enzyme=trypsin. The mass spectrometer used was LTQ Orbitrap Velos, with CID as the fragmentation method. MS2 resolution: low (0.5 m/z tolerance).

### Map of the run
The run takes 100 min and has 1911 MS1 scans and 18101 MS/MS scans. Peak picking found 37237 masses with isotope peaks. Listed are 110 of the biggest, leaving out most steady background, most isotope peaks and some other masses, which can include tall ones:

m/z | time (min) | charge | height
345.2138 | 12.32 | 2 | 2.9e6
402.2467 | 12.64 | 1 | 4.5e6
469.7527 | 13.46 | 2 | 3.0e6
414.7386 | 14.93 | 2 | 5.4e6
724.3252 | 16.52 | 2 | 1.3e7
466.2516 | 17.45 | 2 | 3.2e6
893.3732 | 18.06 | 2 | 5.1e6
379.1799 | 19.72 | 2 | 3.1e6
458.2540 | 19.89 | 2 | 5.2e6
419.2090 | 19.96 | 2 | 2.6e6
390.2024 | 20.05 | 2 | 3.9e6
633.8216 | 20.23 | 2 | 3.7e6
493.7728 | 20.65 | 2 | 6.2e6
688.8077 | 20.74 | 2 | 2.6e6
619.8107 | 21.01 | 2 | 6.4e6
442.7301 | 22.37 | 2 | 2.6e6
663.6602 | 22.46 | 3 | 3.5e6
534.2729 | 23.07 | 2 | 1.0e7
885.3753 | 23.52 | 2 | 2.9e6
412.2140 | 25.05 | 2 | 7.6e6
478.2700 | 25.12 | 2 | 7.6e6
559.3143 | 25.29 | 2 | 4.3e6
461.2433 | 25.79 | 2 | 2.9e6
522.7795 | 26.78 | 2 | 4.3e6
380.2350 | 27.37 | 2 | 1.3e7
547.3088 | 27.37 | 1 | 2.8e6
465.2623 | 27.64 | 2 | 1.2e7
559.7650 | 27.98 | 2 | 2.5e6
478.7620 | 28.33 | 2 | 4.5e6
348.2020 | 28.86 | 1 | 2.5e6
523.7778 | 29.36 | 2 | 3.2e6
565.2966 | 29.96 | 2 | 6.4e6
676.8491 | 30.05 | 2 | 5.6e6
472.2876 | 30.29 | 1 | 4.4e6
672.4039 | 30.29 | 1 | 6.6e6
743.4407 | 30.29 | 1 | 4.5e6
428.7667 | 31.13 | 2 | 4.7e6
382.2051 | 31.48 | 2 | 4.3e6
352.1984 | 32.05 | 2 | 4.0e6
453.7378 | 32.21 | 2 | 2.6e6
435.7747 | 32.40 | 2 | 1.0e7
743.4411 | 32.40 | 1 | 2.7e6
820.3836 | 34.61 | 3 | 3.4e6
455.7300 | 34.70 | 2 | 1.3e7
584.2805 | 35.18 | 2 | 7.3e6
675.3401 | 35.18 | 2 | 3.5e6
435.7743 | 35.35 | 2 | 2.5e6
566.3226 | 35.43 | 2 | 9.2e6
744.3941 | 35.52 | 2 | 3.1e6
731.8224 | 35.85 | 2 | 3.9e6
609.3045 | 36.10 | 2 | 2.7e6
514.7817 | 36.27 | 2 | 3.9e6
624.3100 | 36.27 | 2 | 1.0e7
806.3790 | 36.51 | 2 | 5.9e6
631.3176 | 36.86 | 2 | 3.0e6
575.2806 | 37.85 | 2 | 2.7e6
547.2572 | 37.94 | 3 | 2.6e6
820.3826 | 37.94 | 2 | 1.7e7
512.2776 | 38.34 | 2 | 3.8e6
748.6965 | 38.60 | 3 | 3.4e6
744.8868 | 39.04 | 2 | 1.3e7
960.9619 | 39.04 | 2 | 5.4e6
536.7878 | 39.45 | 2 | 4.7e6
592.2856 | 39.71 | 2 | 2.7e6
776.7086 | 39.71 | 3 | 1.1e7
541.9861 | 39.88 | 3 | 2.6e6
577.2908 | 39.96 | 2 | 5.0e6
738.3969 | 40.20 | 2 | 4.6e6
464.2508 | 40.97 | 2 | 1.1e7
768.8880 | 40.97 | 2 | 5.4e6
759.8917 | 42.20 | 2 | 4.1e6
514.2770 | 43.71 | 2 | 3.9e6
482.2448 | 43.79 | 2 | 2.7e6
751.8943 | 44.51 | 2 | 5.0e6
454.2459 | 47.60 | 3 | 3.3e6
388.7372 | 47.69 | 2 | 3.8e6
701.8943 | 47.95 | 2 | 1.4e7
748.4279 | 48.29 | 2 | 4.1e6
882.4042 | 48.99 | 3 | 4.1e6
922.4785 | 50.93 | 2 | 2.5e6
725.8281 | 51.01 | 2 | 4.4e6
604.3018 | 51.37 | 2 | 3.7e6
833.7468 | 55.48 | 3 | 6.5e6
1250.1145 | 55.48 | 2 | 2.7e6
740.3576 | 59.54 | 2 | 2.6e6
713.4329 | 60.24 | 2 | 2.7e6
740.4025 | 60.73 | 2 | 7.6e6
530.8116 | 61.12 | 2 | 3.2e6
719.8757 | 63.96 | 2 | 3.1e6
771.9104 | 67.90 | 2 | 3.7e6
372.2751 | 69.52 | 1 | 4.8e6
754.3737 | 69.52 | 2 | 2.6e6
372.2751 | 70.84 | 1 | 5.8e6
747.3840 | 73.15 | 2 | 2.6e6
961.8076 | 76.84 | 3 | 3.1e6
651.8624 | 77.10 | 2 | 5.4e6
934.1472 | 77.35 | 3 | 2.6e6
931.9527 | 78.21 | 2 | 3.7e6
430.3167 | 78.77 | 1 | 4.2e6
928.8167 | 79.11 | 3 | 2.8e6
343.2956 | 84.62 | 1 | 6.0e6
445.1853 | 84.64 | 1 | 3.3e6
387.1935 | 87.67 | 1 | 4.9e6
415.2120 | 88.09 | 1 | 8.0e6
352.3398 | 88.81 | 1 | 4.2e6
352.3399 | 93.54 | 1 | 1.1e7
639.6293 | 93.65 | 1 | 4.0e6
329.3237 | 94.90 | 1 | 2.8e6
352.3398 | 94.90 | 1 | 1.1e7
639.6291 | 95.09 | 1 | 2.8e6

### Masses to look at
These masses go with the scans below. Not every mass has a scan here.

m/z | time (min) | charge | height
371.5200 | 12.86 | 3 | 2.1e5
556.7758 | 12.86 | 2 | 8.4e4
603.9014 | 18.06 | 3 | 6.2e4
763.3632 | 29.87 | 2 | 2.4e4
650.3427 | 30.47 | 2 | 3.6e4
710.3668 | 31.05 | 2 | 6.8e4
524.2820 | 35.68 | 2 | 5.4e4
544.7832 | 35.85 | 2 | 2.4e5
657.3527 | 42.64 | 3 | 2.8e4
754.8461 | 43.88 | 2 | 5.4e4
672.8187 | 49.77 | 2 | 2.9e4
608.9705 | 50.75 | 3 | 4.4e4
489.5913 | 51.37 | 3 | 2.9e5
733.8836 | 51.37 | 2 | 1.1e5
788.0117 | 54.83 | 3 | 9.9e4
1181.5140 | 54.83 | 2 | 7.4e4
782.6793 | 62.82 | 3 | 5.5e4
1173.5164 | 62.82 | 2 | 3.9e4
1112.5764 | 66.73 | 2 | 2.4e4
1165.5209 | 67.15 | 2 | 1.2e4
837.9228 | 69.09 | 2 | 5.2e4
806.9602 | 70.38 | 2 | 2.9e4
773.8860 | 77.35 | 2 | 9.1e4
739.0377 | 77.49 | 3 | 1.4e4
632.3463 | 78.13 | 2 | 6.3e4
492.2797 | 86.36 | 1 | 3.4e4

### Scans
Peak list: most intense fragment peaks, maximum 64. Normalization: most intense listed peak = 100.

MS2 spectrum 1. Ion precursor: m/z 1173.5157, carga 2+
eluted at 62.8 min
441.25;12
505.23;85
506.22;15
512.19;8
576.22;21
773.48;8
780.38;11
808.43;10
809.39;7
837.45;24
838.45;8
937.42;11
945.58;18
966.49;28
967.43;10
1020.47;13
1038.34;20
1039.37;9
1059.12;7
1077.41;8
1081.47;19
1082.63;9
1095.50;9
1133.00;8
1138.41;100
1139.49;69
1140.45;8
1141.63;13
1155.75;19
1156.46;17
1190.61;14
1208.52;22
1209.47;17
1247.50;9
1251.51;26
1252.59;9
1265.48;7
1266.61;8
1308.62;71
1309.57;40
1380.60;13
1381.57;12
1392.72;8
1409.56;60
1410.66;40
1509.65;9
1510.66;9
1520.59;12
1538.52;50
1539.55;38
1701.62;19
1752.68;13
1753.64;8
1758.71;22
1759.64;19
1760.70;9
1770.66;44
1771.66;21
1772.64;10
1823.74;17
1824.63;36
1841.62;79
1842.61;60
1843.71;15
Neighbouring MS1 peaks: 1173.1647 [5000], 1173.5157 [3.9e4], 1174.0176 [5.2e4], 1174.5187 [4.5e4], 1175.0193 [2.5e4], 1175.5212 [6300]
Rank 1: VLEDMGYETGLGDEGGFAPNM[+15.9949]K
P(correct): 0.99
Interpreted peaks:
m/z 505.23: y4
m/z 576.22: y5
m/z 780.38: y7
m/z 837.45: y8
m/z 966.49: y9
m/z 1081.47: y10
m/z 1138.41: y11
m/z 1251.51: y12
m/z 1308.62: y13
m/z 1409.56: y14
m/z 1538.52: y15
m/z 1701.62: y16
m/z 1758.71: y17
m/z 945.58: y18²⁺
m/z 808.43: b7
m/z 937.42: b8
m/z 1038.34: b9
m/z 1095.50: b10
m/z 1208.52: b11
m/z 1265.48: b12
m/z 1380.60: b13
m/z 1509.65: b14
m/z 1770.66: b17
m/z 1841.62: b18
m/z 1392.72: y14-NH3
m/z 1520.59: y15-H2O
m/z 1020.47: b9-H2O
m/z 1077.41: b10-H2O
m/z 1247.50: b12-H2O
m/z 1752.68: b17-H2O
m/z 1823.74: b18-H2O
m/z 506.22: y4 M+1
m/z 838.45: y8 M+1
m/z 967.43: y9 M+1
m/z 1039.37: b9 M+1
m/z 1082.63: y10 M+1
m/z 1139.49: y11 M+1
m/z 1209.47: b11 M+1
m/z 1252.59: y12 M+1
m/z 1309.57: y13 M+1
m/z 1381.57: b13 M+1
m/z 1410.66: y14 M+1
m/z 1510.66: b14 M+1
m/z 1539.55: y15 M+1
m/z 1753.64: b17-H2O M+1
m/z 1759.64: y17 M+1
m/z 1771.66: b17 M+1
m/z 1842.61: b18 M+1

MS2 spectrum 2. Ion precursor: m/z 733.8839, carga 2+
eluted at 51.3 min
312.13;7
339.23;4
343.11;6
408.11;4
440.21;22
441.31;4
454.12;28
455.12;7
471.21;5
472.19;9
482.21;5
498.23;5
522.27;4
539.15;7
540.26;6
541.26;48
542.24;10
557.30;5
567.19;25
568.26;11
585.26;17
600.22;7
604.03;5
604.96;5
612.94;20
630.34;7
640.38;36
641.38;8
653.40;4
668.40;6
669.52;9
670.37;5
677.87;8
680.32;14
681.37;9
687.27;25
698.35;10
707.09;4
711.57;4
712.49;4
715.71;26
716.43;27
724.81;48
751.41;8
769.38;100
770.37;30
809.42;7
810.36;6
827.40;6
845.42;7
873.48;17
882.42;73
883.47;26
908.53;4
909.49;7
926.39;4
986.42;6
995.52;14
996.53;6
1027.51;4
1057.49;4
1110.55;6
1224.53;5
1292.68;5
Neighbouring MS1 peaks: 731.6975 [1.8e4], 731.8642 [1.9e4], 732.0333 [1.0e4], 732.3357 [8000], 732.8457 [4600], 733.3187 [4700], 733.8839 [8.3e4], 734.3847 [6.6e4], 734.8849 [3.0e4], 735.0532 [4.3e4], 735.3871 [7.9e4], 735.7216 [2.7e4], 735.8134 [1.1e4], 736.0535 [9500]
Rank 1: ELNDLIEVTGAHR
P(correct): 0.99
Interpreted peaks:
m/z 312.13: y2
m/z 440.21: y4
m/z 541.26: y5
m/z 640.38: y6
m/z 769.38: y7
m/z 882.42: y8
m/z 995.52: y9
m/z 498.23: y9²⁺
m/z 1110.55: y10
m/z 1224.53: y11
m/z 612.94: y11²⁺
m/z 669.52: y12²⁺
m/z 472.19: b4
m/z 585.26: b5
m/z 698.35: b6
m/z 827.40: b7
m/z 926.39: b8
m/z 1027.51: b9
m/z 1292.68: b12
m/z 751.41: y7-H2O
m/z 339.23: b3-H2O
m/z 454.12: b4-H2O
m/z 567.19: b5-H2O
m/z 680.32: b6-H2O
m/z 809.42: b7-H2O
m/z 908.53: b8-H2O
m/z 909.49: b8-NH3
m/z 557.30: a5
m/z 724.81: precursor-H2O²⁺
m/z 441.31: y4 M+1
m/z 542.24: y5 M+1
m/z 641.38: y6 M+1
m/z 770.37: y7 M+1
m/z 883.47: y8 M+1
m/z 996.53: y9 M+1

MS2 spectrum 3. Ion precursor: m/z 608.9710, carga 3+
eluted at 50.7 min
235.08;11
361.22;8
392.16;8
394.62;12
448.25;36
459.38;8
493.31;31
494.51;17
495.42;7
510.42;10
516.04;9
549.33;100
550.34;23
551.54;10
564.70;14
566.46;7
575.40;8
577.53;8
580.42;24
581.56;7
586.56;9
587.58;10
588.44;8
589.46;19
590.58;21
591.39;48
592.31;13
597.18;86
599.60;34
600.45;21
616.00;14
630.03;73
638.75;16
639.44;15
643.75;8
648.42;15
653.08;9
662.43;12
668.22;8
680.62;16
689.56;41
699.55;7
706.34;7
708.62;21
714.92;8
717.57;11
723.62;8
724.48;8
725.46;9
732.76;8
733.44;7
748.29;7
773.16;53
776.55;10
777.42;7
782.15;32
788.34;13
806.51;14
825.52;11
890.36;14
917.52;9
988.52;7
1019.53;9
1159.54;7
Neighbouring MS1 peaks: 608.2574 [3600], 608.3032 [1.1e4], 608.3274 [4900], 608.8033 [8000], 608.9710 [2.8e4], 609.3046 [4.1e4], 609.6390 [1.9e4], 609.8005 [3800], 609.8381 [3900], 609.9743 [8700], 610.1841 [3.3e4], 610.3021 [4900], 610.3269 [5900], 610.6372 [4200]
Rank 1: DFEEGKAIEGTVTSSVR
P(correct): 0.99
Interpreted peaks:
m/z 361.22: y3
m/z 448.25: y4
m/z 549.33: y5
m/z 648.42: y6
m/z 806.51: y8
m/z 653.08: y13²⁺
m/z 717.57: y14²⁺
m/z 782.15: y15²⁺
m/z 392.16: b3
m/z 706.34: b6
m/z 890.36: b8
m/z 1019.53: b9
m/z 510.42: b9²⁺
m/z 589.46: b11²⁺
m/z 638.75: b12²⁺
m/z 689.56: b13²⁺
m/z 732.76: b14²⁺
m/z 776.55: b15²⁺
m/z 917.52: y9-H2O
m/z 459.38: y9-H2O²⁺
m/z 773.16: y15-H2O²⁺
m/z 1159.54: b11-H2O
m/z 580.42: b11-H2O²⁺
m/z 630.03: b12-H2O²⁺
m/z 235.08: a2
m/z 550.34: y5 M+1

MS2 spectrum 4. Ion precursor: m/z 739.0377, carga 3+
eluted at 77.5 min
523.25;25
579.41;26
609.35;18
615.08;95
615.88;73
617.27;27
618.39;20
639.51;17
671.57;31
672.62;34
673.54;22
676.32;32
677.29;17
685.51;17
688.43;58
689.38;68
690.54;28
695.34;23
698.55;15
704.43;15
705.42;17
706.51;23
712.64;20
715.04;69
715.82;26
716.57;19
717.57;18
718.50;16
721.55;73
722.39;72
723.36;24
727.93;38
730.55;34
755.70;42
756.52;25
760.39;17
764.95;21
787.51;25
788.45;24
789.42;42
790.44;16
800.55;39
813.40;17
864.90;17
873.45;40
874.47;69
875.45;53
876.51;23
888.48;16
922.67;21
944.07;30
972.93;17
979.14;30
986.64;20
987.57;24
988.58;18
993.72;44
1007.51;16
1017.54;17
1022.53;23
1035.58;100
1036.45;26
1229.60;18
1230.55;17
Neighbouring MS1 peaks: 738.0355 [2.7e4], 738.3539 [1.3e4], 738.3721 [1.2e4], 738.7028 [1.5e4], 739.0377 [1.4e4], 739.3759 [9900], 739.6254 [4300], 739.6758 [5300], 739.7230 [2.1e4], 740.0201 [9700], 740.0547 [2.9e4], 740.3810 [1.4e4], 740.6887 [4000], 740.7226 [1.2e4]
Rank 1: VYLNM[+15.9949]GDYANALSVAEDIIK
P(correct): 0.90
Interpreted peaks:
m/z 617.27: y5
m/z 688.43: y6
m/z 787.51: y7
m/z 874.47: y8
m/z 987.57: y9
m/z 579.41: b10²⁺
m/z 615.08: b11²⁺
m/z 671.57: b12²⁺
m/z 715.04: b13²⁺
m/z 676.32: b6-H2O
m/z 677.29: b6-H2O M+1
m/z 988.58: y9 M+1

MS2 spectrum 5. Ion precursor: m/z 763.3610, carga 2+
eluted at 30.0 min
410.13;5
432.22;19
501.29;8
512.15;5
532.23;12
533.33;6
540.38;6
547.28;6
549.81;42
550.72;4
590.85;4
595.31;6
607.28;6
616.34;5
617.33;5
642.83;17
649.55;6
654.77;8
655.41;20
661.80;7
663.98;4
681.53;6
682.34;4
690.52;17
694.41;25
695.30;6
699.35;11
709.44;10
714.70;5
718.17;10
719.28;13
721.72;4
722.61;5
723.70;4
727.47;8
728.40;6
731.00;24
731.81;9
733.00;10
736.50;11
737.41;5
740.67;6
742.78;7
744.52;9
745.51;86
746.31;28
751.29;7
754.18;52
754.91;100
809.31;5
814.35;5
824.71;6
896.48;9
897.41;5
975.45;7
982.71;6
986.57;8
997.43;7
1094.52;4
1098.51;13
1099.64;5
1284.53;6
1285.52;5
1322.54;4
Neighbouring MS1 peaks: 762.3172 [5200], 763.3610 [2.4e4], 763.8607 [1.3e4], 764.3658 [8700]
Rank 1: QIADTTSDFDREK
P(correct): 0.99
Interpreted peaks:
m/z 432.22: y3
m/z 547.28: y4
m/z 694.41: y5
m/z 809.31: y6
m/z 896.48: y7
m/z 997.43: y8
m/z 1098.51: y9
m/z 549.81: y9²⁺
m/z 607.28: y10²⁺
m/z 1284.53: y11
m/z 642.83: y11²⁺
m/z 1094.52: b10
m/z 410.13: b4-H2O
m/z 512.15: b5-NH3
m/z 814.35: b8-H2O
m/z 501.29: a5
m/z 690.52: b12²⁺ or y12-H2O²⁺
m/z 699.35: b7-H2O or y12²⁺
m/z 754.18: precursor-H2O²⁺
m/z 695.30: y5 M+1
m/z 897.41: y7 M+1
m/z 1099.64: y9 M+1
m/z 1285.52: y11 M+1

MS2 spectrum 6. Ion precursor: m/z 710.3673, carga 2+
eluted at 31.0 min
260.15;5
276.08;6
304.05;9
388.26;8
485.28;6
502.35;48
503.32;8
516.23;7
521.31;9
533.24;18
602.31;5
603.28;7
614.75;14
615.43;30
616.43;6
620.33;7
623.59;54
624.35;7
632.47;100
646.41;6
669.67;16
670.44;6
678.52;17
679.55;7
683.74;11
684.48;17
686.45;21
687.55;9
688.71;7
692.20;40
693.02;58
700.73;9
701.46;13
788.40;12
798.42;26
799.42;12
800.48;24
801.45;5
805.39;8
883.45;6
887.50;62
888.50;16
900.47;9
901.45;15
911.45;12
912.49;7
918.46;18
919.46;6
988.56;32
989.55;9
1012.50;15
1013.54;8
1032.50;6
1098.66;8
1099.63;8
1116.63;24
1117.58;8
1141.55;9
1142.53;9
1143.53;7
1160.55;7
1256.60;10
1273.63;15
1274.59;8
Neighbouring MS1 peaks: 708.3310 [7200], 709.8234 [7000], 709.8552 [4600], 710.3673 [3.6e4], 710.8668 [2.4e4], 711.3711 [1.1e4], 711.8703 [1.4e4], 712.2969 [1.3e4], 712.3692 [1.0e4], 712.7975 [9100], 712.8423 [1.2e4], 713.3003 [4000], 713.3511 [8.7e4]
Rank 1: GVM[+15.9949]QTSNALNQLK
P(correct): 0.99
Interpreted peaks:
m/z 260.15: y2
m/z 388.26: y3
m/z 502.35: y4
m/z 615.43: y5
m/z 686.45: y6
m/z 800.48: y7
m/z 887.50: y8
m/z 988.56: y9
m/z 1116.63: y10
m/z 632.47: y11²⁺
m/z 304.05: b3
m/z 533.24: b5
m/z 620.33: b6
m/z 805.39: b8
m/z 918.46: b9
m/z 1032.50: b10
m/z 1160.55: b11
m/z 1273.63: b12
m/z 485.28: y4-NH3
m/z 1099.63: y10-NH3
m/z 516.23: b5-NH3
m/z 602.31: b6-H2O
m/z 603.28: b6-NH3
m/z 788.40: b8-NH3
m/z 900.47: b9-H2O
m/z 901.45: b9-NH3
m/z 1142.53: b11-H2O
m/z 1256.60: b12-NH3
m/z 276.08: a3
m/z 701.46: precursor-H2O²⁺
m/z 503.32: y4 M+1
m/z 616.43: y5 M+1
m/z 687.55: y6 M+1
m/z 801.45: y7 M+1
m/z 888.50: y8 M+1
m/z 919.46: b9 M+1
m/z 989.55: y9 M+1
m/z 1117.58: y10 M+1
m/z 1274.59: b12 M+1

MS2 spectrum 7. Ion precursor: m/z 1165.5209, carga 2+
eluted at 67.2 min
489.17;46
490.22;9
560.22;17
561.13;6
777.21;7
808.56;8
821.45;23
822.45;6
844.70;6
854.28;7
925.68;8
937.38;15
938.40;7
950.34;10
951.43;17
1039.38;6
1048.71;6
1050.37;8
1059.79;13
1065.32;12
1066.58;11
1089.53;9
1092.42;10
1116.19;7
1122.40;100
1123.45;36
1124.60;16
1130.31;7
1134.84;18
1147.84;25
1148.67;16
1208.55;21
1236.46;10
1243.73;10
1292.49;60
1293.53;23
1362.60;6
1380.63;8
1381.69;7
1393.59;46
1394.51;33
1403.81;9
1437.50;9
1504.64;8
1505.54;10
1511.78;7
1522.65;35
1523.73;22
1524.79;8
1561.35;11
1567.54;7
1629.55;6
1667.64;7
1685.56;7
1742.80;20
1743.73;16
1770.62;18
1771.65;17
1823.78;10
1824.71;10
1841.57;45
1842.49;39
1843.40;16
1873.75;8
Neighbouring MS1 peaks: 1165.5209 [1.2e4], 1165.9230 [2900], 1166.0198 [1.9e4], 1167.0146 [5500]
Against scan 1, this peptide measures about 15.99 Da lighter. Shared peaks include scan 1's b8, b11, b13, b17 and b18. Shifted by that mass: that scan's y4 to 489.17, y5 to 560.22, y8 to 821.45, y9 to 950.34, y10 to 1065.32.
Rank 1: VLEDMGYETGLGDEGGFAPNMK
P(correct): 0.99
Interpreted peaks:
m/z 489.17: y4
m/z 560.22: y5
m/z 821.45: y8
m/z 950.34: y9
m/z 1065.32: y10
m/z 1122.40: y11
m/z 1292.49: y13
m/z 1393.59: y14
m/z 1522.65: y15
m/z 1685.56: y16
m/z 1742.80: y17
m/z 1873.75: y18
m/z 1116.19: y21²⁺
m/z 937.38: b8
m/z 1208.55: b11
m/z 1380.63: b13
m/z 1770.62: b17
m/z 1841.57: b18
m/z 1504.64: y15-H2O
m/z 1505.54: y15-NH3
m/z 1667.64: y16-H2O
m/z 1050.37: y20-H2O²⁺
m/z 1362.60: b13-H2O
m/z 1823.78: b18-H2O
m/z 490.22: y4 M+1
m/z 561.13: y5 M+1
m/z 822.45: y8 M+1
m/z 938.40: b8 M+1
m/z 1123.45: y11 M+1
m/z 1293.53: y13 M+1
m/z 1381.69: b13 M+1
m/z 1394.51: y14 M+1
m/z 1523.73: y15 M+1
m/z 1743.73: y17 M+1
m/z 1771.65: b17 M+1
m/z 1824.71: b18-H2O M+1
m/z 1842.49: b18 M+1

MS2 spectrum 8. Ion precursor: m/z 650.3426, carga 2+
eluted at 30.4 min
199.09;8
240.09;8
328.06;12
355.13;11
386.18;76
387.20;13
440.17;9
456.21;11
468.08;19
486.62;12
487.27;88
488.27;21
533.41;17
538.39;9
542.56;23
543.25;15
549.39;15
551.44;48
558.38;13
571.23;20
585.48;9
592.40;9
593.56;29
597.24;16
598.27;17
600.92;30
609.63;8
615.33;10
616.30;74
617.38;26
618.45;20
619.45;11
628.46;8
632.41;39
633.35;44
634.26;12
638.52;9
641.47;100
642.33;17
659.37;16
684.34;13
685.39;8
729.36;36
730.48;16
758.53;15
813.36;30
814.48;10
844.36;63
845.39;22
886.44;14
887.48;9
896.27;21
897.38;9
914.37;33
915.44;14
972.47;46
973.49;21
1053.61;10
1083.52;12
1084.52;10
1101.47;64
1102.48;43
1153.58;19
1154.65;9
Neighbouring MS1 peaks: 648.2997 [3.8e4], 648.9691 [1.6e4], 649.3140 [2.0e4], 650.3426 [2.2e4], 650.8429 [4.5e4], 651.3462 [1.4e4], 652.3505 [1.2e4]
Rank 1: VVEQDLETPAAK
P(correct): 0.99
Interpreted peaks:
m/z 386.18: y4
m/z 487.27: y5
m/z 616.30: y6
m/z 729.36: y7
m/z 844.36: y8
m/z 972.47: y9
m/z 1101.47: y10
m/z 551.44: y10²⁺
m/z 600.92: y11²⁺
m/z 199.09: b2
m/z 328.06: b3
m/z 456.21: b4
m/z 571.23: b5
m/z 684.34: b6
m/z 813.36: b7
m/z 914.37: b8
m/z 1153.58: b11
m/z 598.27: y6-H2O
m/z 1083.52: y10-H2O
m/z 543.25: a5
m/z 886.44: a8
m/z 641.47: precursor-H2O²⁺
m/z 387.20: y4 M+1
m/z 488.27: y5 M+1
m/z 617.38: y6 M+1
m/z 730.48: y7 M+1
m/z 814.48: b7 M+1
m/z 845.39: y8 M+1
m/z 915.44: b8 M+1
m/z 973.49: y9 M+1
m/z 1102.48: y10 M+1
m/z 1154.65: b11 M+1

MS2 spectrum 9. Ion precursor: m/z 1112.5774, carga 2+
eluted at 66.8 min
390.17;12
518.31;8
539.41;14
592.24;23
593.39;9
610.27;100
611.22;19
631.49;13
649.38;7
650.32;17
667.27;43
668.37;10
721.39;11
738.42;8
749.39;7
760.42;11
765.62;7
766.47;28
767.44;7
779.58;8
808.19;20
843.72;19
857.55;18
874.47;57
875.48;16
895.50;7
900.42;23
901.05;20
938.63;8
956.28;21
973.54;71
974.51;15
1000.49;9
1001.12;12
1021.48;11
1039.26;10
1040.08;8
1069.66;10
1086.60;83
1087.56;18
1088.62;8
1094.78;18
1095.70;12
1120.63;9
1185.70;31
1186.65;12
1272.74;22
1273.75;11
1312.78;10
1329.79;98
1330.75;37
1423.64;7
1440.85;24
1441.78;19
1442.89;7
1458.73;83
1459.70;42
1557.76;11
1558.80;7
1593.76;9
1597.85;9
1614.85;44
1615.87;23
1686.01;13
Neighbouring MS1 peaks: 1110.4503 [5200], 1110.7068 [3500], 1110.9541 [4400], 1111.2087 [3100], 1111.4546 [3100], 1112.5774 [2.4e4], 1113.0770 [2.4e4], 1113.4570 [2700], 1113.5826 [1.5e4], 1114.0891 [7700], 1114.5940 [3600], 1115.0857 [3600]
Rank 1: [-17.0265]-QIAENAGVEGSVIVNELKNEK
P(correct): 0.99
Interpreted peaks:
m/z 390.17: y3
m/z 518.31: y4
m/z 631.49: y5
m/z 760.42: y6
m/z 874.47: y7
m/z 973.54: y8
m/z 1086.60: y9
m/z 1185.70: y10
m/z 1272.74: y11
m/z 1329.79: y12
m/z 1458.73: y13
m/z 1557.76: y14
m/z 779.58: y14²⁺
m/z 1614.85: y15
m/z 808.19: y15²⁺
m/z 1686.01: y16
m/z 843.72: y16²⁺
m/z 900.42: y17²⁺
m/z 1000.49: y19²⁺
m/z 610.27: b6
m/z 667.27: b7
m/z 766.47: b8
m/z 895.50: b9
m/z 1593.76: b16
m/z 1069.66: y9-NH3
m/z 1312.78: y12-NH3
m/z 1440.85: y13-H2O
m/z 1597.85: y15-NH3
m/z 592.24: b6-H2O
m/z 649.38: b7-H2O
m/z 650.32: b7-NH3
m/z 749.39: b8-NH3
m/z 1021.48: b11-H2O
m/z 1120.63: b12-H2O
m/z 738.42: a8
m/z 593.39: b6-H2O M+1
m/z 611.22: b6 M+1
m/z 668.37: b7 M+1
m/z 767.44: b8 M+1
m/z 875.48: y7 M+1
m/z 974.51: y8 M+1
m/z 1087.56: y9 M+1
m/z 1186.65: y10 M+1
m/z 1273.75: y11 M+1
m/z 1330.75: y12 M+1
m/z 1459.70: y13 M+1
m/z 1558.80: y14 M+1
m/z 1615.87: y15 M+1

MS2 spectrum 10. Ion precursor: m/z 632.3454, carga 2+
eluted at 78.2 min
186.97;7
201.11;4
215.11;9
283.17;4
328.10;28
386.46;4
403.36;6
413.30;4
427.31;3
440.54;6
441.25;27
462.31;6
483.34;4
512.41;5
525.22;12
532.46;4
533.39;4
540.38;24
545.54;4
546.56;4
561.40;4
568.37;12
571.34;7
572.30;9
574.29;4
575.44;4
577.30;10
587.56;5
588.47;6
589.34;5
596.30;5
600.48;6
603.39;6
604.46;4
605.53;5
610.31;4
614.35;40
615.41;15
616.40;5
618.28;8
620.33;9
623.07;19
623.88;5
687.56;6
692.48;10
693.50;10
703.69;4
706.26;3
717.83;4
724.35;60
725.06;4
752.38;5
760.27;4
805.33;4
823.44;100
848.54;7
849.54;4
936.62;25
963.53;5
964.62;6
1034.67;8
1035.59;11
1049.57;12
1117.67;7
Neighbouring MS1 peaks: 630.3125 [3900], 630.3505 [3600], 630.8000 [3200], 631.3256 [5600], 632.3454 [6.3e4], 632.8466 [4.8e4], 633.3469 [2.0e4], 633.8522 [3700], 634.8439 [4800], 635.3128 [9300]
Rank 1: DVLIVFDDLSK
P(correct): 0.99
Interpreted peaks:
m/z 462.31: y4
m/z 577.30: y5
m/z 724.35: y6
m/z 823.44: y7
m/z 936.62: y8
m/z 1049.57: y9
m/z 525.22: y9²⁺
m/z 215.11: b2
m/z 328.10: b3
m/z 441.25: b4
m/z 540.38: b5
m/z 687.56: b6
m/z 1117.67: b10
m/z 706.26: y6-H2O
m/z 805.33: y7-H2O
m/z 413.30: a4

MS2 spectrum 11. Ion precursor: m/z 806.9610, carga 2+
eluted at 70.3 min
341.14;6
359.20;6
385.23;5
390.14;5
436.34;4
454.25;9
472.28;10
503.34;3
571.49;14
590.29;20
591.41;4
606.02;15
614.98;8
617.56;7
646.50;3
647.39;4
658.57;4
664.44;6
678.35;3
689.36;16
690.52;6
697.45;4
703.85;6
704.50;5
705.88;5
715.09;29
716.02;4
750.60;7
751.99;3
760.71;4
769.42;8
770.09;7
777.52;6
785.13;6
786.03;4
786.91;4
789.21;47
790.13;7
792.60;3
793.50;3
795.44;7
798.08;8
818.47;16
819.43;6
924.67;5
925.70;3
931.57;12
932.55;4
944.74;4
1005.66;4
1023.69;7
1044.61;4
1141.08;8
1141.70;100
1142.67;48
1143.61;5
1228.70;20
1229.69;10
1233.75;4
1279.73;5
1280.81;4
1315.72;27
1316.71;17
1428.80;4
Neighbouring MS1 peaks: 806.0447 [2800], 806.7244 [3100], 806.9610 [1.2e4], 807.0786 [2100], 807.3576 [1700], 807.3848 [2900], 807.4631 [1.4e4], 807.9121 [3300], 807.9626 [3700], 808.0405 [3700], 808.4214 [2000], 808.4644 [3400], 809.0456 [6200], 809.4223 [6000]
Rank 1: LAISSPLLEVSIDGAK
P(correct): 0.99
Interpreted peaks:
m/z 390.14: y4
m/z 503.34: y5
m/z 590.29: y6
m/z 689.36: y7
m/z 818.47: y8
m/z 931.57: y9
m/z 1044.61: y10
m/z 1141.70: y11
m/z 571.49: y11²⁺
m/z 1228.70: y12
m/z 614.98: y12²⁺
m/z 1315.72: y13
m/z 658.57: y13²⁺
m/z 1428.80: y14
m/z 715.09: y14²⁺
m/z 750.60: y15²⁺
m/z 385.23: b4
m/z 472.28: b5
m/z 795.44: b8
m/z 924.67: b9
m/z 1023.69: b10
m/z 606.02: y12-H2O²⁺
m/z 454.25: b5-H2O
m/z 664.44: b7-H2O
m/z 777.52: b8-H2O
m/z 1005.66: b10-H2O
m/z 798.08: precursor-H2O²⁺
m/z 591.41: y6 M+1
m/z 690.52: y7 M+1
m/z 819.43: y8 M+1
m/z 925.70: b9 M+1
m/z 932.55: y9 M+1
m/z 1142.67: y11 M+1
m/z 1229.69: y12 M+1
m/z 1316.71: y13 M+1

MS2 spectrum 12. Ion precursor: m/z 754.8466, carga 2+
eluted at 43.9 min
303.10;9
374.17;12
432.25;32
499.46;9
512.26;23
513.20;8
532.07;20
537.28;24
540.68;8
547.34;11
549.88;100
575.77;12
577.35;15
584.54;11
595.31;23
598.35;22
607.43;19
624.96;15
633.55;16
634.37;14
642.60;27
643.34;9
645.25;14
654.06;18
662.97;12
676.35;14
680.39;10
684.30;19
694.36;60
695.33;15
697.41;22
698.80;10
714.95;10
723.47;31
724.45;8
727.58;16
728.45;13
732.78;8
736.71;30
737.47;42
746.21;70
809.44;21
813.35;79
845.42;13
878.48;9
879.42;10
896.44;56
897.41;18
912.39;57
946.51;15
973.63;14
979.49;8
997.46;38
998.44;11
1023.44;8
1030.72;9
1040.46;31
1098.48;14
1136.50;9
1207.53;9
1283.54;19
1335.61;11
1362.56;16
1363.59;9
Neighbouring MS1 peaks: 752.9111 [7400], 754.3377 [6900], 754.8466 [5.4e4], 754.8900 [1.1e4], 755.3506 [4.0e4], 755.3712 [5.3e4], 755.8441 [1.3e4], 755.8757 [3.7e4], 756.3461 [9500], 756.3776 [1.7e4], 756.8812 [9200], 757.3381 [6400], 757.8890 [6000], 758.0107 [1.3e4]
Against scan 5, this peptide measures about 17.03 Da lighter. Recurring here: that scan's y4, y5, y6, y7, y8, y9, y9²⁺ and y10²⁺.
Rank 1: [-17.0265]-QIADTTSDFDREK
P(correct): 0.99
Interpreted peaks:
m/z 432.25: y3
m/z 547.34: y4
m/z 694.36: y5
m/z 809.44: y6
m/z 896.44: y7
m/z 997.46: y8
m/z 499.46: y8²⁺
m/z 1098.48: y9
m/z 549.88: y9²⁺
m/z 607.43: y10²⁺
m/z 512.26: b5
m/z 1362.56: b12
m/z 676.35: y5-H2O
m/z 879.42: y7-NH3
m/z 979.49: y8-H2O
m/z 595.31: b6-H2O
m/z 746.21: precursor-H2O²⁺
m/z 513.20: b5 M+1
m/z 695.33: y5 M+1
m/z 897.41: y7 M+1
m/z 998.44: y8 M+1
m/z 1363.59: b12 M+1

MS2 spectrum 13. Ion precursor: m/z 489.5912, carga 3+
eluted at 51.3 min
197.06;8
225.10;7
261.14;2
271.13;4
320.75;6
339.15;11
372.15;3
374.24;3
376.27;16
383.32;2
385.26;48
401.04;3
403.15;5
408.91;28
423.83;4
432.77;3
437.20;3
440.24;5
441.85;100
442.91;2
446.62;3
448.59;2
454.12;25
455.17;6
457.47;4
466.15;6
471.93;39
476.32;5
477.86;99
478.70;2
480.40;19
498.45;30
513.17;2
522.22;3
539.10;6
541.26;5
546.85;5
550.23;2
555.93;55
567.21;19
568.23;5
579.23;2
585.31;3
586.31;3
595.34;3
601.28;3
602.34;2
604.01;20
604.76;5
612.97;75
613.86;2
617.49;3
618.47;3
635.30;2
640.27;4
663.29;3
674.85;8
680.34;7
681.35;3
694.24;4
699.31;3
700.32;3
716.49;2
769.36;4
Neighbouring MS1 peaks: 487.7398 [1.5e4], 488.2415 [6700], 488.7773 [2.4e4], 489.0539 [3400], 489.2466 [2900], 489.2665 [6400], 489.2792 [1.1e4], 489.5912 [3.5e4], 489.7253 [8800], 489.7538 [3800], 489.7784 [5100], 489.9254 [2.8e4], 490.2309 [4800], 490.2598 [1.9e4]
Same neutral mass as scan 2, in a different charge state and at about the same time. The peaks in common include that scan's b5, y4, y5, y6, y7, y9²⁺ and y11²⁺.
Rank 1: ELNDLIEVTGAHR
P(correct): 0.99
Interpreted peaks:
m/z 383.32: y3
m/z 440.24: y4
m/z 541.26: y5
m/z 640.27: y6
m/z 769.36: y7
m/z 385.26: y7²⁺
m/z 441.85: y8²⁺
m/z 498.45: y9²⁺
m/z 555.93: y10²⁺
m/z 612.97: y11²⁺
m/z 408.91: y11³⁺
m/z 585.31: b5
m/z 376.27: y7-H2O²⁺
m/z 604.01: y11-H2O²⁺
m/z 339.15: b3-H2O
m/z 454.12: b4-H2O
m/z 567.21: b5-H2O

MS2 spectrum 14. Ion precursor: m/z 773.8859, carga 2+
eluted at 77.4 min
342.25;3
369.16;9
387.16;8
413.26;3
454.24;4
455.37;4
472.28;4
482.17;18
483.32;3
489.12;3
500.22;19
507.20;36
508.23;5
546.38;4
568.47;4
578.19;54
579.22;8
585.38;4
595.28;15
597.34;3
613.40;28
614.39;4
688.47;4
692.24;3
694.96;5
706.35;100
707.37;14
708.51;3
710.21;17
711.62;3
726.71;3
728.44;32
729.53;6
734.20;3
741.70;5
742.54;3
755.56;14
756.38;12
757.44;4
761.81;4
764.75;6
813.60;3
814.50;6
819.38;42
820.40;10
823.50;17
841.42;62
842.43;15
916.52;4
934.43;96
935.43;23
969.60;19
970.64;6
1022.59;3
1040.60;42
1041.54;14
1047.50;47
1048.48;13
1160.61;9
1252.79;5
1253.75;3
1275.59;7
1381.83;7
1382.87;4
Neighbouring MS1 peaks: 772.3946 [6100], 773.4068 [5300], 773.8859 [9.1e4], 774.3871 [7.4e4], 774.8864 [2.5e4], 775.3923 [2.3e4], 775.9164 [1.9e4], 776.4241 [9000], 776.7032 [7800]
Rank 1: SALDLLDIKAPDEM[+15.9949]
P(correct): 0.99
Interpreted peaks:
m/z 507.20: y4
m/z 578.19: y5
m/z 706.35: y6
m/z 819.38: y7
m/z 934.43: y8
m/z 1047.50: y9
m/z 1160.61: y10
m/z 1275.59: y11
m/z 694.96: y12²⁺
m/z 387.16: b4
m/z 500.22: b5
m/z 613.40: b6
m/z 728.44: b7
m/z 841.42: b8
m/z 969.60: b9
m/z 1040.60: b10
m/z 1252.79: b12
m/z 1381.83: b13
m/z 489.12: y4-H2O
m/z 916.52: y8-H2O
m/z 369.16: b4-H2O
m/z 482.17: b5-H2O
m/z 595.28: b6-H2O
m/z 823.50: b8-H2O
m/z 1022.59: b10-H2O
m/z 472.28: a5
m/z 585.38: a6
m/z 483.32: b5-H2O M+1
m/z 508.23: y4 M+1
m/z 579.22: y5 M+1
m/z 614.39: b6 M+1
m/z 707.37: y6 M+1
m/z 729.53: b7 M+1
m/z 820.40: y7 M+1
m/z 842.43: b8 M+1
m/z 935.43: y8 M+1
m/z 970.64: b9 M+1
m/z 1041.54: b10 M+1
m/z 1048.48: y9 M+1
m/z 1253.75: b12 M+1
m/z 1382.87: b13 M+1

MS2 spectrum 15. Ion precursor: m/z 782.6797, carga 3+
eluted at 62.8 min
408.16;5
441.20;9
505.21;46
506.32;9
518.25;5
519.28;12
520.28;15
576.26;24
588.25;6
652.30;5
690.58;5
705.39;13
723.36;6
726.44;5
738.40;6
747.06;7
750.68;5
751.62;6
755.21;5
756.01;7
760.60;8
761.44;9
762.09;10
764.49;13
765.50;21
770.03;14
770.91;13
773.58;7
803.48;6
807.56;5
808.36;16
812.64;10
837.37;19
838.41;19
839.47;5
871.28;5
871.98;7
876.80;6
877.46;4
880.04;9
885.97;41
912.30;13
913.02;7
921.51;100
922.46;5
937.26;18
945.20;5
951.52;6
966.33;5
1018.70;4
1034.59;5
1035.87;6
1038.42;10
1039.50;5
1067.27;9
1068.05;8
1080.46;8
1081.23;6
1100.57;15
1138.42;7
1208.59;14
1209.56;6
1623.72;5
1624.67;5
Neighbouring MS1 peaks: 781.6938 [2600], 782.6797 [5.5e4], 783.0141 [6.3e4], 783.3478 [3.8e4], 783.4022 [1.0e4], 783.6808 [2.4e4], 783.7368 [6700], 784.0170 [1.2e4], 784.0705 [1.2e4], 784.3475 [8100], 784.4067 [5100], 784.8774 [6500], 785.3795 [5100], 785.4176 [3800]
The same neutral mass as scan 1, in a different charge state and at about the same time. Shared peaks include that scan's b8, b9, b11, y4, y5, y8, y9 and y11.
Rank 1: VLEDMGYETGLGDEGGFAPNM[+15.9949]K
P(correct): 0.99
Interpreted peaks:
m/z 408.16: y3
m/z 505.21: y4
m/z 576.26: y5
m/z 723.36: y6
m/z 837.37: y8
m/z 966.33: y9
m/z 1138.42: y11
m/z 770.03: y15²⁺
m/z 880.04: y17²⁺
m/z 1067.27: y20²⁺
m/z 588.25: b5
m/z 808.36: b7
m/z 937.26: b8
m/z 1038.42: b9
m/z 1208.59: b11
m/z 755.21: b14²⁺
m/z 1623.72: b16
m/z 812.64: b16²⁺
m/z 885.97: b17²⁺
m/z 921.51: b18²⁺
m/z 1100.57: b21²⁺
m/z 803.48: b16-H2O²⁺
m/z 912.30: b18-H2O²⁺
m/z 705.39: y14²⁺ or y6-H2O
m/z 506.32: y4 M+1
m/z 1039.50: b9 M+1
m/z 1209.56: b11 M+1
m/z 1624.67: b16 M+1

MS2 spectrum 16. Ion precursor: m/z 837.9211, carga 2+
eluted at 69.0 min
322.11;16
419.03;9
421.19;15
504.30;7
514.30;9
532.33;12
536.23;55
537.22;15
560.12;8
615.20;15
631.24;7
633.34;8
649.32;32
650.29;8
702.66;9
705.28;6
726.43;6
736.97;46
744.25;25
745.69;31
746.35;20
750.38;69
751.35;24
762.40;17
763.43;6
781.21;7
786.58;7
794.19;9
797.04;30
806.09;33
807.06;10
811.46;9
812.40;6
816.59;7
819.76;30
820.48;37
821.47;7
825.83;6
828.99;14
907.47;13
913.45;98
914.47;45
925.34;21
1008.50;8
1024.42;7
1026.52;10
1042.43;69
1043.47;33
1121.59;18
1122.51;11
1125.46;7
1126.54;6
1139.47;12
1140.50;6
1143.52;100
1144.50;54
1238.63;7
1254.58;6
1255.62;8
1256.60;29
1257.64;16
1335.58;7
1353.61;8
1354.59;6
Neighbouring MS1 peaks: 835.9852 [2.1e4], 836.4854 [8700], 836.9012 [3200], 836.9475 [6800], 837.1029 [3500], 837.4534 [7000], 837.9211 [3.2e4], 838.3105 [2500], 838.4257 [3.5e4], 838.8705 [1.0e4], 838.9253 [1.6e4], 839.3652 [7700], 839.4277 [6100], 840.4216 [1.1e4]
Rank 1: LASM[+15.9949]LTEYTIDVFR
P(correct): 0.99
Interpreted peaks:
m/z 322.11: y2
m/z 421.19: y3
m/z 536.23: y4
m/z 649.32: y5
m/z 750.38: y6
m/z 913.45: y7
m/z 1042.43: y8
m/z 1143.52: y9
m/z 1256.60: y10
m/z 745.69: y12²⁺
m/z 419.03: b4
m/z 532.33: b5
m/z 633.34: b6
m/z 762.40: b7
m/z 925.34: b8
m/z 1026.52: b9
m/z 1139.47: b10
m/z 1254.58: b11
m/z 1353.61: b12
m/z 631.24: y5-H2O
m/z 1024.42: y8-H2O
m/z 1125.46: y9-H2O
m/z 1238.63: y10-H2O
m/z 736.97: y12-H2O²⁺
m/z 514.30: b5-H2O
m/z 615.20: b6-H2O
m/z 744.25: b7-H2O
m/z 907.47: b8-H2O
m/z 1008.50: b9-H2O
m/z 1121.59: b10-H2O
m/z 1335.58: b12-H2O
m/z 504.30: a5
m/z 828.99: precursor-H2O²⁺
m/z 537.22: y4 M+1
m/z 650.29: y5 M+1
m/z 751.35: y6 M+1
m/z 763.43: b7 M+1
m/z 914.47: y7 M+1
m/z 1043.47: y8 M+1
m/z 1122.51: b10-H2O M+1
m/z 1140.50: b10 M+1
m/z 1144.50: y9 M+1
m/z 1257.64: y10 M+1
m/z 1354.59: b12 M+1

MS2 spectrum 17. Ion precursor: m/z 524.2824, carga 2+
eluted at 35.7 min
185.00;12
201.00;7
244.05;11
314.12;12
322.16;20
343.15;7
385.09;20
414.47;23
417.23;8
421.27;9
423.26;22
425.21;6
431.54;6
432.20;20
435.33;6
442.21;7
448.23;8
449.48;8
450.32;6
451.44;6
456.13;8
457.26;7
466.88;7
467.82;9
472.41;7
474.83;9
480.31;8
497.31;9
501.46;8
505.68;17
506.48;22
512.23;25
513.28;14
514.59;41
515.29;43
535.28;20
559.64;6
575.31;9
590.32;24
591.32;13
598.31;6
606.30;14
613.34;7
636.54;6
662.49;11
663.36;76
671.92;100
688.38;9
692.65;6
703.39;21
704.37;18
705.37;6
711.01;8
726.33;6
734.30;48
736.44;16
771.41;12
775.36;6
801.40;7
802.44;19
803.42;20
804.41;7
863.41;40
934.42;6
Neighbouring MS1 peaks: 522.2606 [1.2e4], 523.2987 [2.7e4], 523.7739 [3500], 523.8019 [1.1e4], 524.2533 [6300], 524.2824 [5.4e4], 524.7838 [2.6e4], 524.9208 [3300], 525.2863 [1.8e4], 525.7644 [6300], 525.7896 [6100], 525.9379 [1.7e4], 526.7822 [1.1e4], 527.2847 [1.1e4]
Rank 1: LAEAGANVFR
P(correct): 0.99
Interpreted peaks:
m/z 322.16: y2
m/z 421.27: y3
m/z 535.28: y4
m/z 606.30: y5
m/z 663.36: y6
m/z 734.30: y7
m/z 863.41: y8
m/z 432.20: y8²⁺
m/z 934.42: y9
m/z 467.82: y9²⁺
m/z 185.00: b2
m/z 314.12: b3
m/z 385.09: b4
m/z 442.21: b5
m/z 726.33: b8
m/z 425.21: b5-NH3
m/z 515.29: precursor-H2O²⁺

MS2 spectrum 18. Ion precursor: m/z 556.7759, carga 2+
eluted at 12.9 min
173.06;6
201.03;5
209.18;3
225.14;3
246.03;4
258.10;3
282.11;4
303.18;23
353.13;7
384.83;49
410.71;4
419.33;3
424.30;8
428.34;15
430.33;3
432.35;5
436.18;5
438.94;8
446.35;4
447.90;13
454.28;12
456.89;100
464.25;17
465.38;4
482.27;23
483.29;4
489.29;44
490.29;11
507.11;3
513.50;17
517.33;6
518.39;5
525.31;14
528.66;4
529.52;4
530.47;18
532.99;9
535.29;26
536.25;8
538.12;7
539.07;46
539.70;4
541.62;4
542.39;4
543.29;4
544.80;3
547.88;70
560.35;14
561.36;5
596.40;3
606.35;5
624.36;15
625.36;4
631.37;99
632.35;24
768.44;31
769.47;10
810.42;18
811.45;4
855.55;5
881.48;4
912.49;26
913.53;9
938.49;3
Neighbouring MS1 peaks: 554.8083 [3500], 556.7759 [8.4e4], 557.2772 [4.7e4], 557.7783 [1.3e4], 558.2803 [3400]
Rank 1: SLGSHAAGEAGR
P(correct): 0.99
Interpreted peaks:
m/z 303.18: y3
m/z 432.35: y4
m/z 489.29: y5
m/z 560.35: y6
m/z 631.37: y7
m/z 768.44: y8
m/z 384.83: y8²⁺
m/z 855.55: y9
m/z 428.34: y9²⁺
m/z 912.49: y10
m/z 456.89: y10²⁺
m/z 513.50: y11²⁺
m/z 201.03: b2
m/z 258.10: b3
m/z 482.27: b5
m/z 624.36: b7
m/z 810.42: b9
m/z 881.48: b10
m/z 938.49: b11
m/z 543.29: y6-NH3
m/z 447.90: y10-H2O²⁺
m/z 464.25: b5-H2O
m/z 535.29: b6-H2O
m/z 606.35: b7-H2O
m/z 454.28: a5
m/z 525.31: a6
m/z 596.40: a7
m/z 547.88: precursor-H2O²⁺
m/z 465.38: b5-H2O M+1
m/z 483.29: b5 M+1
m/z 490.29: y5 M+1
m/z 536.25: b6-H2O M+1
m/z 561.36: y6 M+1
m/z 625.36: b7 M+1
m/z 632.35: y7 M+1
m/z 769.47: y8 M+1
m/z 811.45: b9 M+1
m/z 913.53: y10 M+1

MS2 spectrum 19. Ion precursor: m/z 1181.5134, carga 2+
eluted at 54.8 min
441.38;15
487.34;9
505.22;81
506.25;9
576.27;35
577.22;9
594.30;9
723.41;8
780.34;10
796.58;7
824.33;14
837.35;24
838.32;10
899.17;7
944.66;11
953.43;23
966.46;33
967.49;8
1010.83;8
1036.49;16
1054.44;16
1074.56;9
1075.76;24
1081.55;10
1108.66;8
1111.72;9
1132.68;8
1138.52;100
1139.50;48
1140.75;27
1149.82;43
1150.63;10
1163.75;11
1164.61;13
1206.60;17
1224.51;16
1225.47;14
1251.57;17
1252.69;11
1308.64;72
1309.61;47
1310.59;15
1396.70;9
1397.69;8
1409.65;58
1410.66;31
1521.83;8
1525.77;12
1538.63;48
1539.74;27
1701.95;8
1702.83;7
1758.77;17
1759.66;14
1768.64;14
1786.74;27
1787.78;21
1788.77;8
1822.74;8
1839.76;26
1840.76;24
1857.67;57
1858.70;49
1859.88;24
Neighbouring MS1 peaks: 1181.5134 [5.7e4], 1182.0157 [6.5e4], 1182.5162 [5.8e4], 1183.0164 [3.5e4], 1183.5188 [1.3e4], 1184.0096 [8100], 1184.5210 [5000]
Relative to scan 15, this peptide measures about 15.99 Da heavier. Recurring here: scan 15's y4, y5, y6, y8, y9 and y11. Shifted by that mass, divided by the ion's charge: scan 15's b7 to 824.33, b8 to 953.43, b9 to 1054.44, b11 to 1224.51, y20²⁺ to 1075.76.
Rank 1: VLEDM[+15.9949]GYETGLGDEGGFAPNM[+15.9949]K
P(correct): 0.99
Interpreted peaks:
m/z 505.22: y4
m/z 576.27: y5
m/z 723.41: y6
m/z 780.34: y7
m/z 837.35: y8
m/z 966.46: y9
m/z 1081.55: y10
m/z 1138.52: y11
m/z 1251.57: y12
m/z 1308.64: y13
m/z 1409.65: y14
m/z 1538.63: y15
m/z 1758.77: y17
m/z 1010.83: y19²⁺
m/z 1075.76: y20²⁺
m/z 824.33: b7
m/z 953.43: b8
m/z 1054.44: b9
m/z 1224.51: b11
m/z 1396.70: b13
m/z 1525.77: b14
m/z 1786.74: b17
m/z 1857.67: b18
m/z 1521.83: y15-NH3
m/z 1036.49: b9-H2O
m/z 1206.60: b11-H2O
m/z 1768.64: b17-H2O
m/z 1839.76: b18-H2O
m/z 506.25: y4 M+1
m/z 577.22: y5 M+1
m/z 838.32: y8 M+1
m/z 967.49: y9 M+1
m/z 1139.50: y11 M+1
m/z 1225.47: b11 M+1
m/z 1252.69: y12 M+1
m/z 1309.61: y13 M+1
m/z 1397.69: b13 M+1
m/z 1410.66: y14 M+1
m/z 1539.74: y15 M+1
m/z 1759.66: y17 M+1
m/z 1787.78: b17 M+1
m/z 1840.76: b18-H2O M+1
m/z 1858.70: b18 M+1

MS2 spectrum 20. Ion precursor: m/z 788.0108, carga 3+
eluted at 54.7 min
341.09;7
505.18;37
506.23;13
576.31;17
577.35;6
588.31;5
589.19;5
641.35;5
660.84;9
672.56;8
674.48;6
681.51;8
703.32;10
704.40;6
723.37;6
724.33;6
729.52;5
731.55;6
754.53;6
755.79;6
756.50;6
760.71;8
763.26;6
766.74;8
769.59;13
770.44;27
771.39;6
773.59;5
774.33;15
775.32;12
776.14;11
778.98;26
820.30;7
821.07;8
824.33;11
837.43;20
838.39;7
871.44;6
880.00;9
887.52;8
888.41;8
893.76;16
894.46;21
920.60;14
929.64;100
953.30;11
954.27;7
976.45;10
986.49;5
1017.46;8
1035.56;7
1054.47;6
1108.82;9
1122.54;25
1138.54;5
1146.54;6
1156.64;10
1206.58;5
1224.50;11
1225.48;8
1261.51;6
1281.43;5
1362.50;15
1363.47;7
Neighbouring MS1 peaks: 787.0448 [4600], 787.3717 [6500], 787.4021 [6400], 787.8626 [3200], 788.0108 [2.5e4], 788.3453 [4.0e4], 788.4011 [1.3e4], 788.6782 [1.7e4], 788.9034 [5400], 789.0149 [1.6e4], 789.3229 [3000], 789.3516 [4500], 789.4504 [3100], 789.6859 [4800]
The same neutral mass as scan 19, in a different charge state and at about the same time. Recurring here: scan 19's b7, b9, b11, y4, y5, y6, y8 and y11.
Rank 1: VLEDM[+15.9949]GYETGLGDEGGFAPNM[+15.9949]K
P(correct): 0.99
Interpreted peaks:
m/z 505.18: y4
m/z 576.31: y5
m/z 723.37: y6
m/z 837.43: y8
m/z 1138.54: y11
m/z 769.59: y15²⁺
m/z 880.00: y17²⁺
m/z 824.33: b7
m/z 1054.47: b9
m/z 1224.50: b11
m/z 1281.43: b12
m/z 641.35: b12²⁺
m/z 893.76: b17²⁺
m/z 929.64: b18²⁺
m/z 1108.82: b21²⁺
m/z 1206.58: b11-H2O
m/z 920.60: b18-H2O²⁺
m/z 953.30: b8 or y18²⁺
m/z 506.23: y4 M+1
m/z 577.35: y5 M+1
m/z 838.39: y8 M+1
m/z 1225.48: b11 M+1

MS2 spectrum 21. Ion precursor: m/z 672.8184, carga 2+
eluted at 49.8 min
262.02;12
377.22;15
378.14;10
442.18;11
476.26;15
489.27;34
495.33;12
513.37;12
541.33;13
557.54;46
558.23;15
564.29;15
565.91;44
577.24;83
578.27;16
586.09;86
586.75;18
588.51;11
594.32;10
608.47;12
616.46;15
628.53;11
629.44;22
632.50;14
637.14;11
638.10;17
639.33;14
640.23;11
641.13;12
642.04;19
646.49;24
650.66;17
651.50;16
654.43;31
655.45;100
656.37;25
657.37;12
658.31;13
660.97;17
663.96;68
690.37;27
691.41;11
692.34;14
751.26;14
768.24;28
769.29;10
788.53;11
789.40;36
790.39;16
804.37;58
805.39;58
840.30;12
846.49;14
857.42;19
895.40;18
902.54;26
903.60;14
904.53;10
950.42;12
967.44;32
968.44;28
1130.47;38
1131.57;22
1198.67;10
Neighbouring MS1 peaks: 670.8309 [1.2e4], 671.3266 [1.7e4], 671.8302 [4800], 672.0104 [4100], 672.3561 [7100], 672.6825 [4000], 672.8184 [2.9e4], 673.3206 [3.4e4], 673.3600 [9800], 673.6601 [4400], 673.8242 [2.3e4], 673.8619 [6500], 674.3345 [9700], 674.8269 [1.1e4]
Rank 1: VDYYNITVDDK
P(correct): 0.99
Interpreted peaks:
m/z 262.02: y2
m/z 377.22: y3
m/z 476.26: y4
m/z 577.24: y5
m/z 690.37: y6
m/z 804.37: y7
m/z 967.44: y8
m/z 1130.47: y9
m/z 565.91: y9²⁺
m/z 378.14: b3
m/z 541.33: b4
m/z 768.24: b6
m/z 637.14: b5-H2O
m/z 751.26: b6-NH3
m/z 950.42: b8-H2O or y8-NH3
m/z 663.96: precursor-H2O²⁺
m/z 578.27: y5 M+1
m/z 691.41: y6 M+1
m/z 769.29: b6 M+1
m/z 1131.57: y9 M+1

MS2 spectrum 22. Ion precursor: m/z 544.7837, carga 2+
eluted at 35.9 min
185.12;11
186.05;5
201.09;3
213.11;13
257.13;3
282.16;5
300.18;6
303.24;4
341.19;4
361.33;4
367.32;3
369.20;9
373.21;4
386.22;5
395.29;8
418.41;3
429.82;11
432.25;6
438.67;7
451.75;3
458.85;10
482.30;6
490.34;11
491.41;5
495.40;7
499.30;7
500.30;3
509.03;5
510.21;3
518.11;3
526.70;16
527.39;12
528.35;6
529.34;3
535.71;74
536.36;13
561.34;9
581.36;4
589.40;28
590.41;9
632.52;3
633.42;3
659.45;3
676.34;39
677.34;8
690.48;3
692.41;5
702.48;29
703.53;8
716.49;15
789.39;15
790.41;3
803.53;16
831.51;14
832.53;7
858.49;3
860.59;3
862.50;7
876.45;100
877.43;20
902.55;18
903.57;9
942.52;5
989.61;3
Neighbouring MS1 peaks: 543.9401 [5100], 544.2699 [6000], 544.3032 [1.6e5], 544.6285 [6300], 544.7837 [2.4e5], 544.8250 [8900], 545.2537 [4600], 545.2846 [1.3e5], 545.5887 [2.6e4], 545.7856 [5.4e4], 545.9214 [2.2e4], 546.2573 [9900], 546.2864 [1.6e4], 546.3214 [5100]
Rank 1: VLSIDEEAGR
P(correct): 0.95
Interpreted peaks:
m/z 303.24: y3
m/z 432.25: y4
m/z 561.34: y5
m/z 676.34: y6
m/z 789.39: y7
m/z 876.45: y8
m/z 989.61: y9
m/z 495.40: y9²⁺
m/z 213.11: b2
m/z 300.18: b3
m/z 528.35: b5
m/z 858.49: y8-H2O
m/z 429.82: y8-H2O²⁺
m/z 282.16: b3-H2O
m/z 395.29: b4-H2O
m/z 185.12: a2
m/z 535.71: precursor-H2O²⁺
m/z 529.34: b5 M+1
m/z 677.34: y6 M+1
m/z 790.41: y7 M+1
m/z 877.43: y8 M+1

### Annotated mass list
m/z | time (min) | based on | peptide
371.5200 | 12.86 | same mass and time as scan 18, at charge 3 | SLGSHAAGEAGR
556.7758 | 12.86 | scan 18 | SLGSHAAGEAGR
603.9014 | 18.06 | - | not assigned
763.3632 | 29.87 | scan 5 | QIADTTSDFDREK
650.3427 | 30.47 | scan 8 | VVEQDLETPAAK
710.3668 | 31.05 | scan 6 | GVM[+15.9949]QTSNALNQLK
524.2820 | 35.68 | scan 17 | LAEAGANVFR
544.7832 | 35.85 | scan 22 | VLSIDEEAGR
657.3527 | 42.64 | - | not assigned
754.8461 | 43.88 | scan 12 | [-17.0265]-QIADTTSDFDREK
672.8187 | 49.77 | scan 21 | VDYYNITVDDK
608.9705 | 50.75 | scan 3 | DFEEGKAIEGTVTSSVR
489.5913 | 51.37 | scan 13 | ELNDLIEVTGAHR
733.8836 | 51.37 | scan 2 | ELNDLIEVTGAHR
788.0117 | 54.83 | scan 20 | VLEDM[+15.9949]GYETGLGDEGGFAPNM[+15.9949]K
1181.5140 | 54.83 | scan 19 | VLEDM[+15.9949]GYETGLGDEGGFAPNM[+15.9949]K
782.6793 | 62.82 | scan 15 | VLEDMGYETGLGDEGGFAPNM[+15.9949]K
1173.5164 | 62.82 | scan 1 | VLEDMGYETGLGDEGGFAPNM[+15.9949]K
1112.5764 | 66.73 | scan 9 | [-17.0265]-QIAENAGVEGSVIVNELKNEK
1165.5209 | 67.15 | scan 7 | VLEDMGYETGLGDEGGFAPNMK
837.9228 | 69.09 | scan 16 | LASM[+15.9949]LTEYTIDVFR
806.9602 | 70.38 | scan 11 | LAISSPLLEVSIDGAK
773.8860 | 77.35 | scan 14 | SALDLLDIKAPDEM[+15.9949]
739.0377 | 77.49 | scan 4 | VYLNM[+15.9949]GDYANALSVAEDIIK
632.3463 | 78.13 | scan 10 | DVLIVFDDLSK
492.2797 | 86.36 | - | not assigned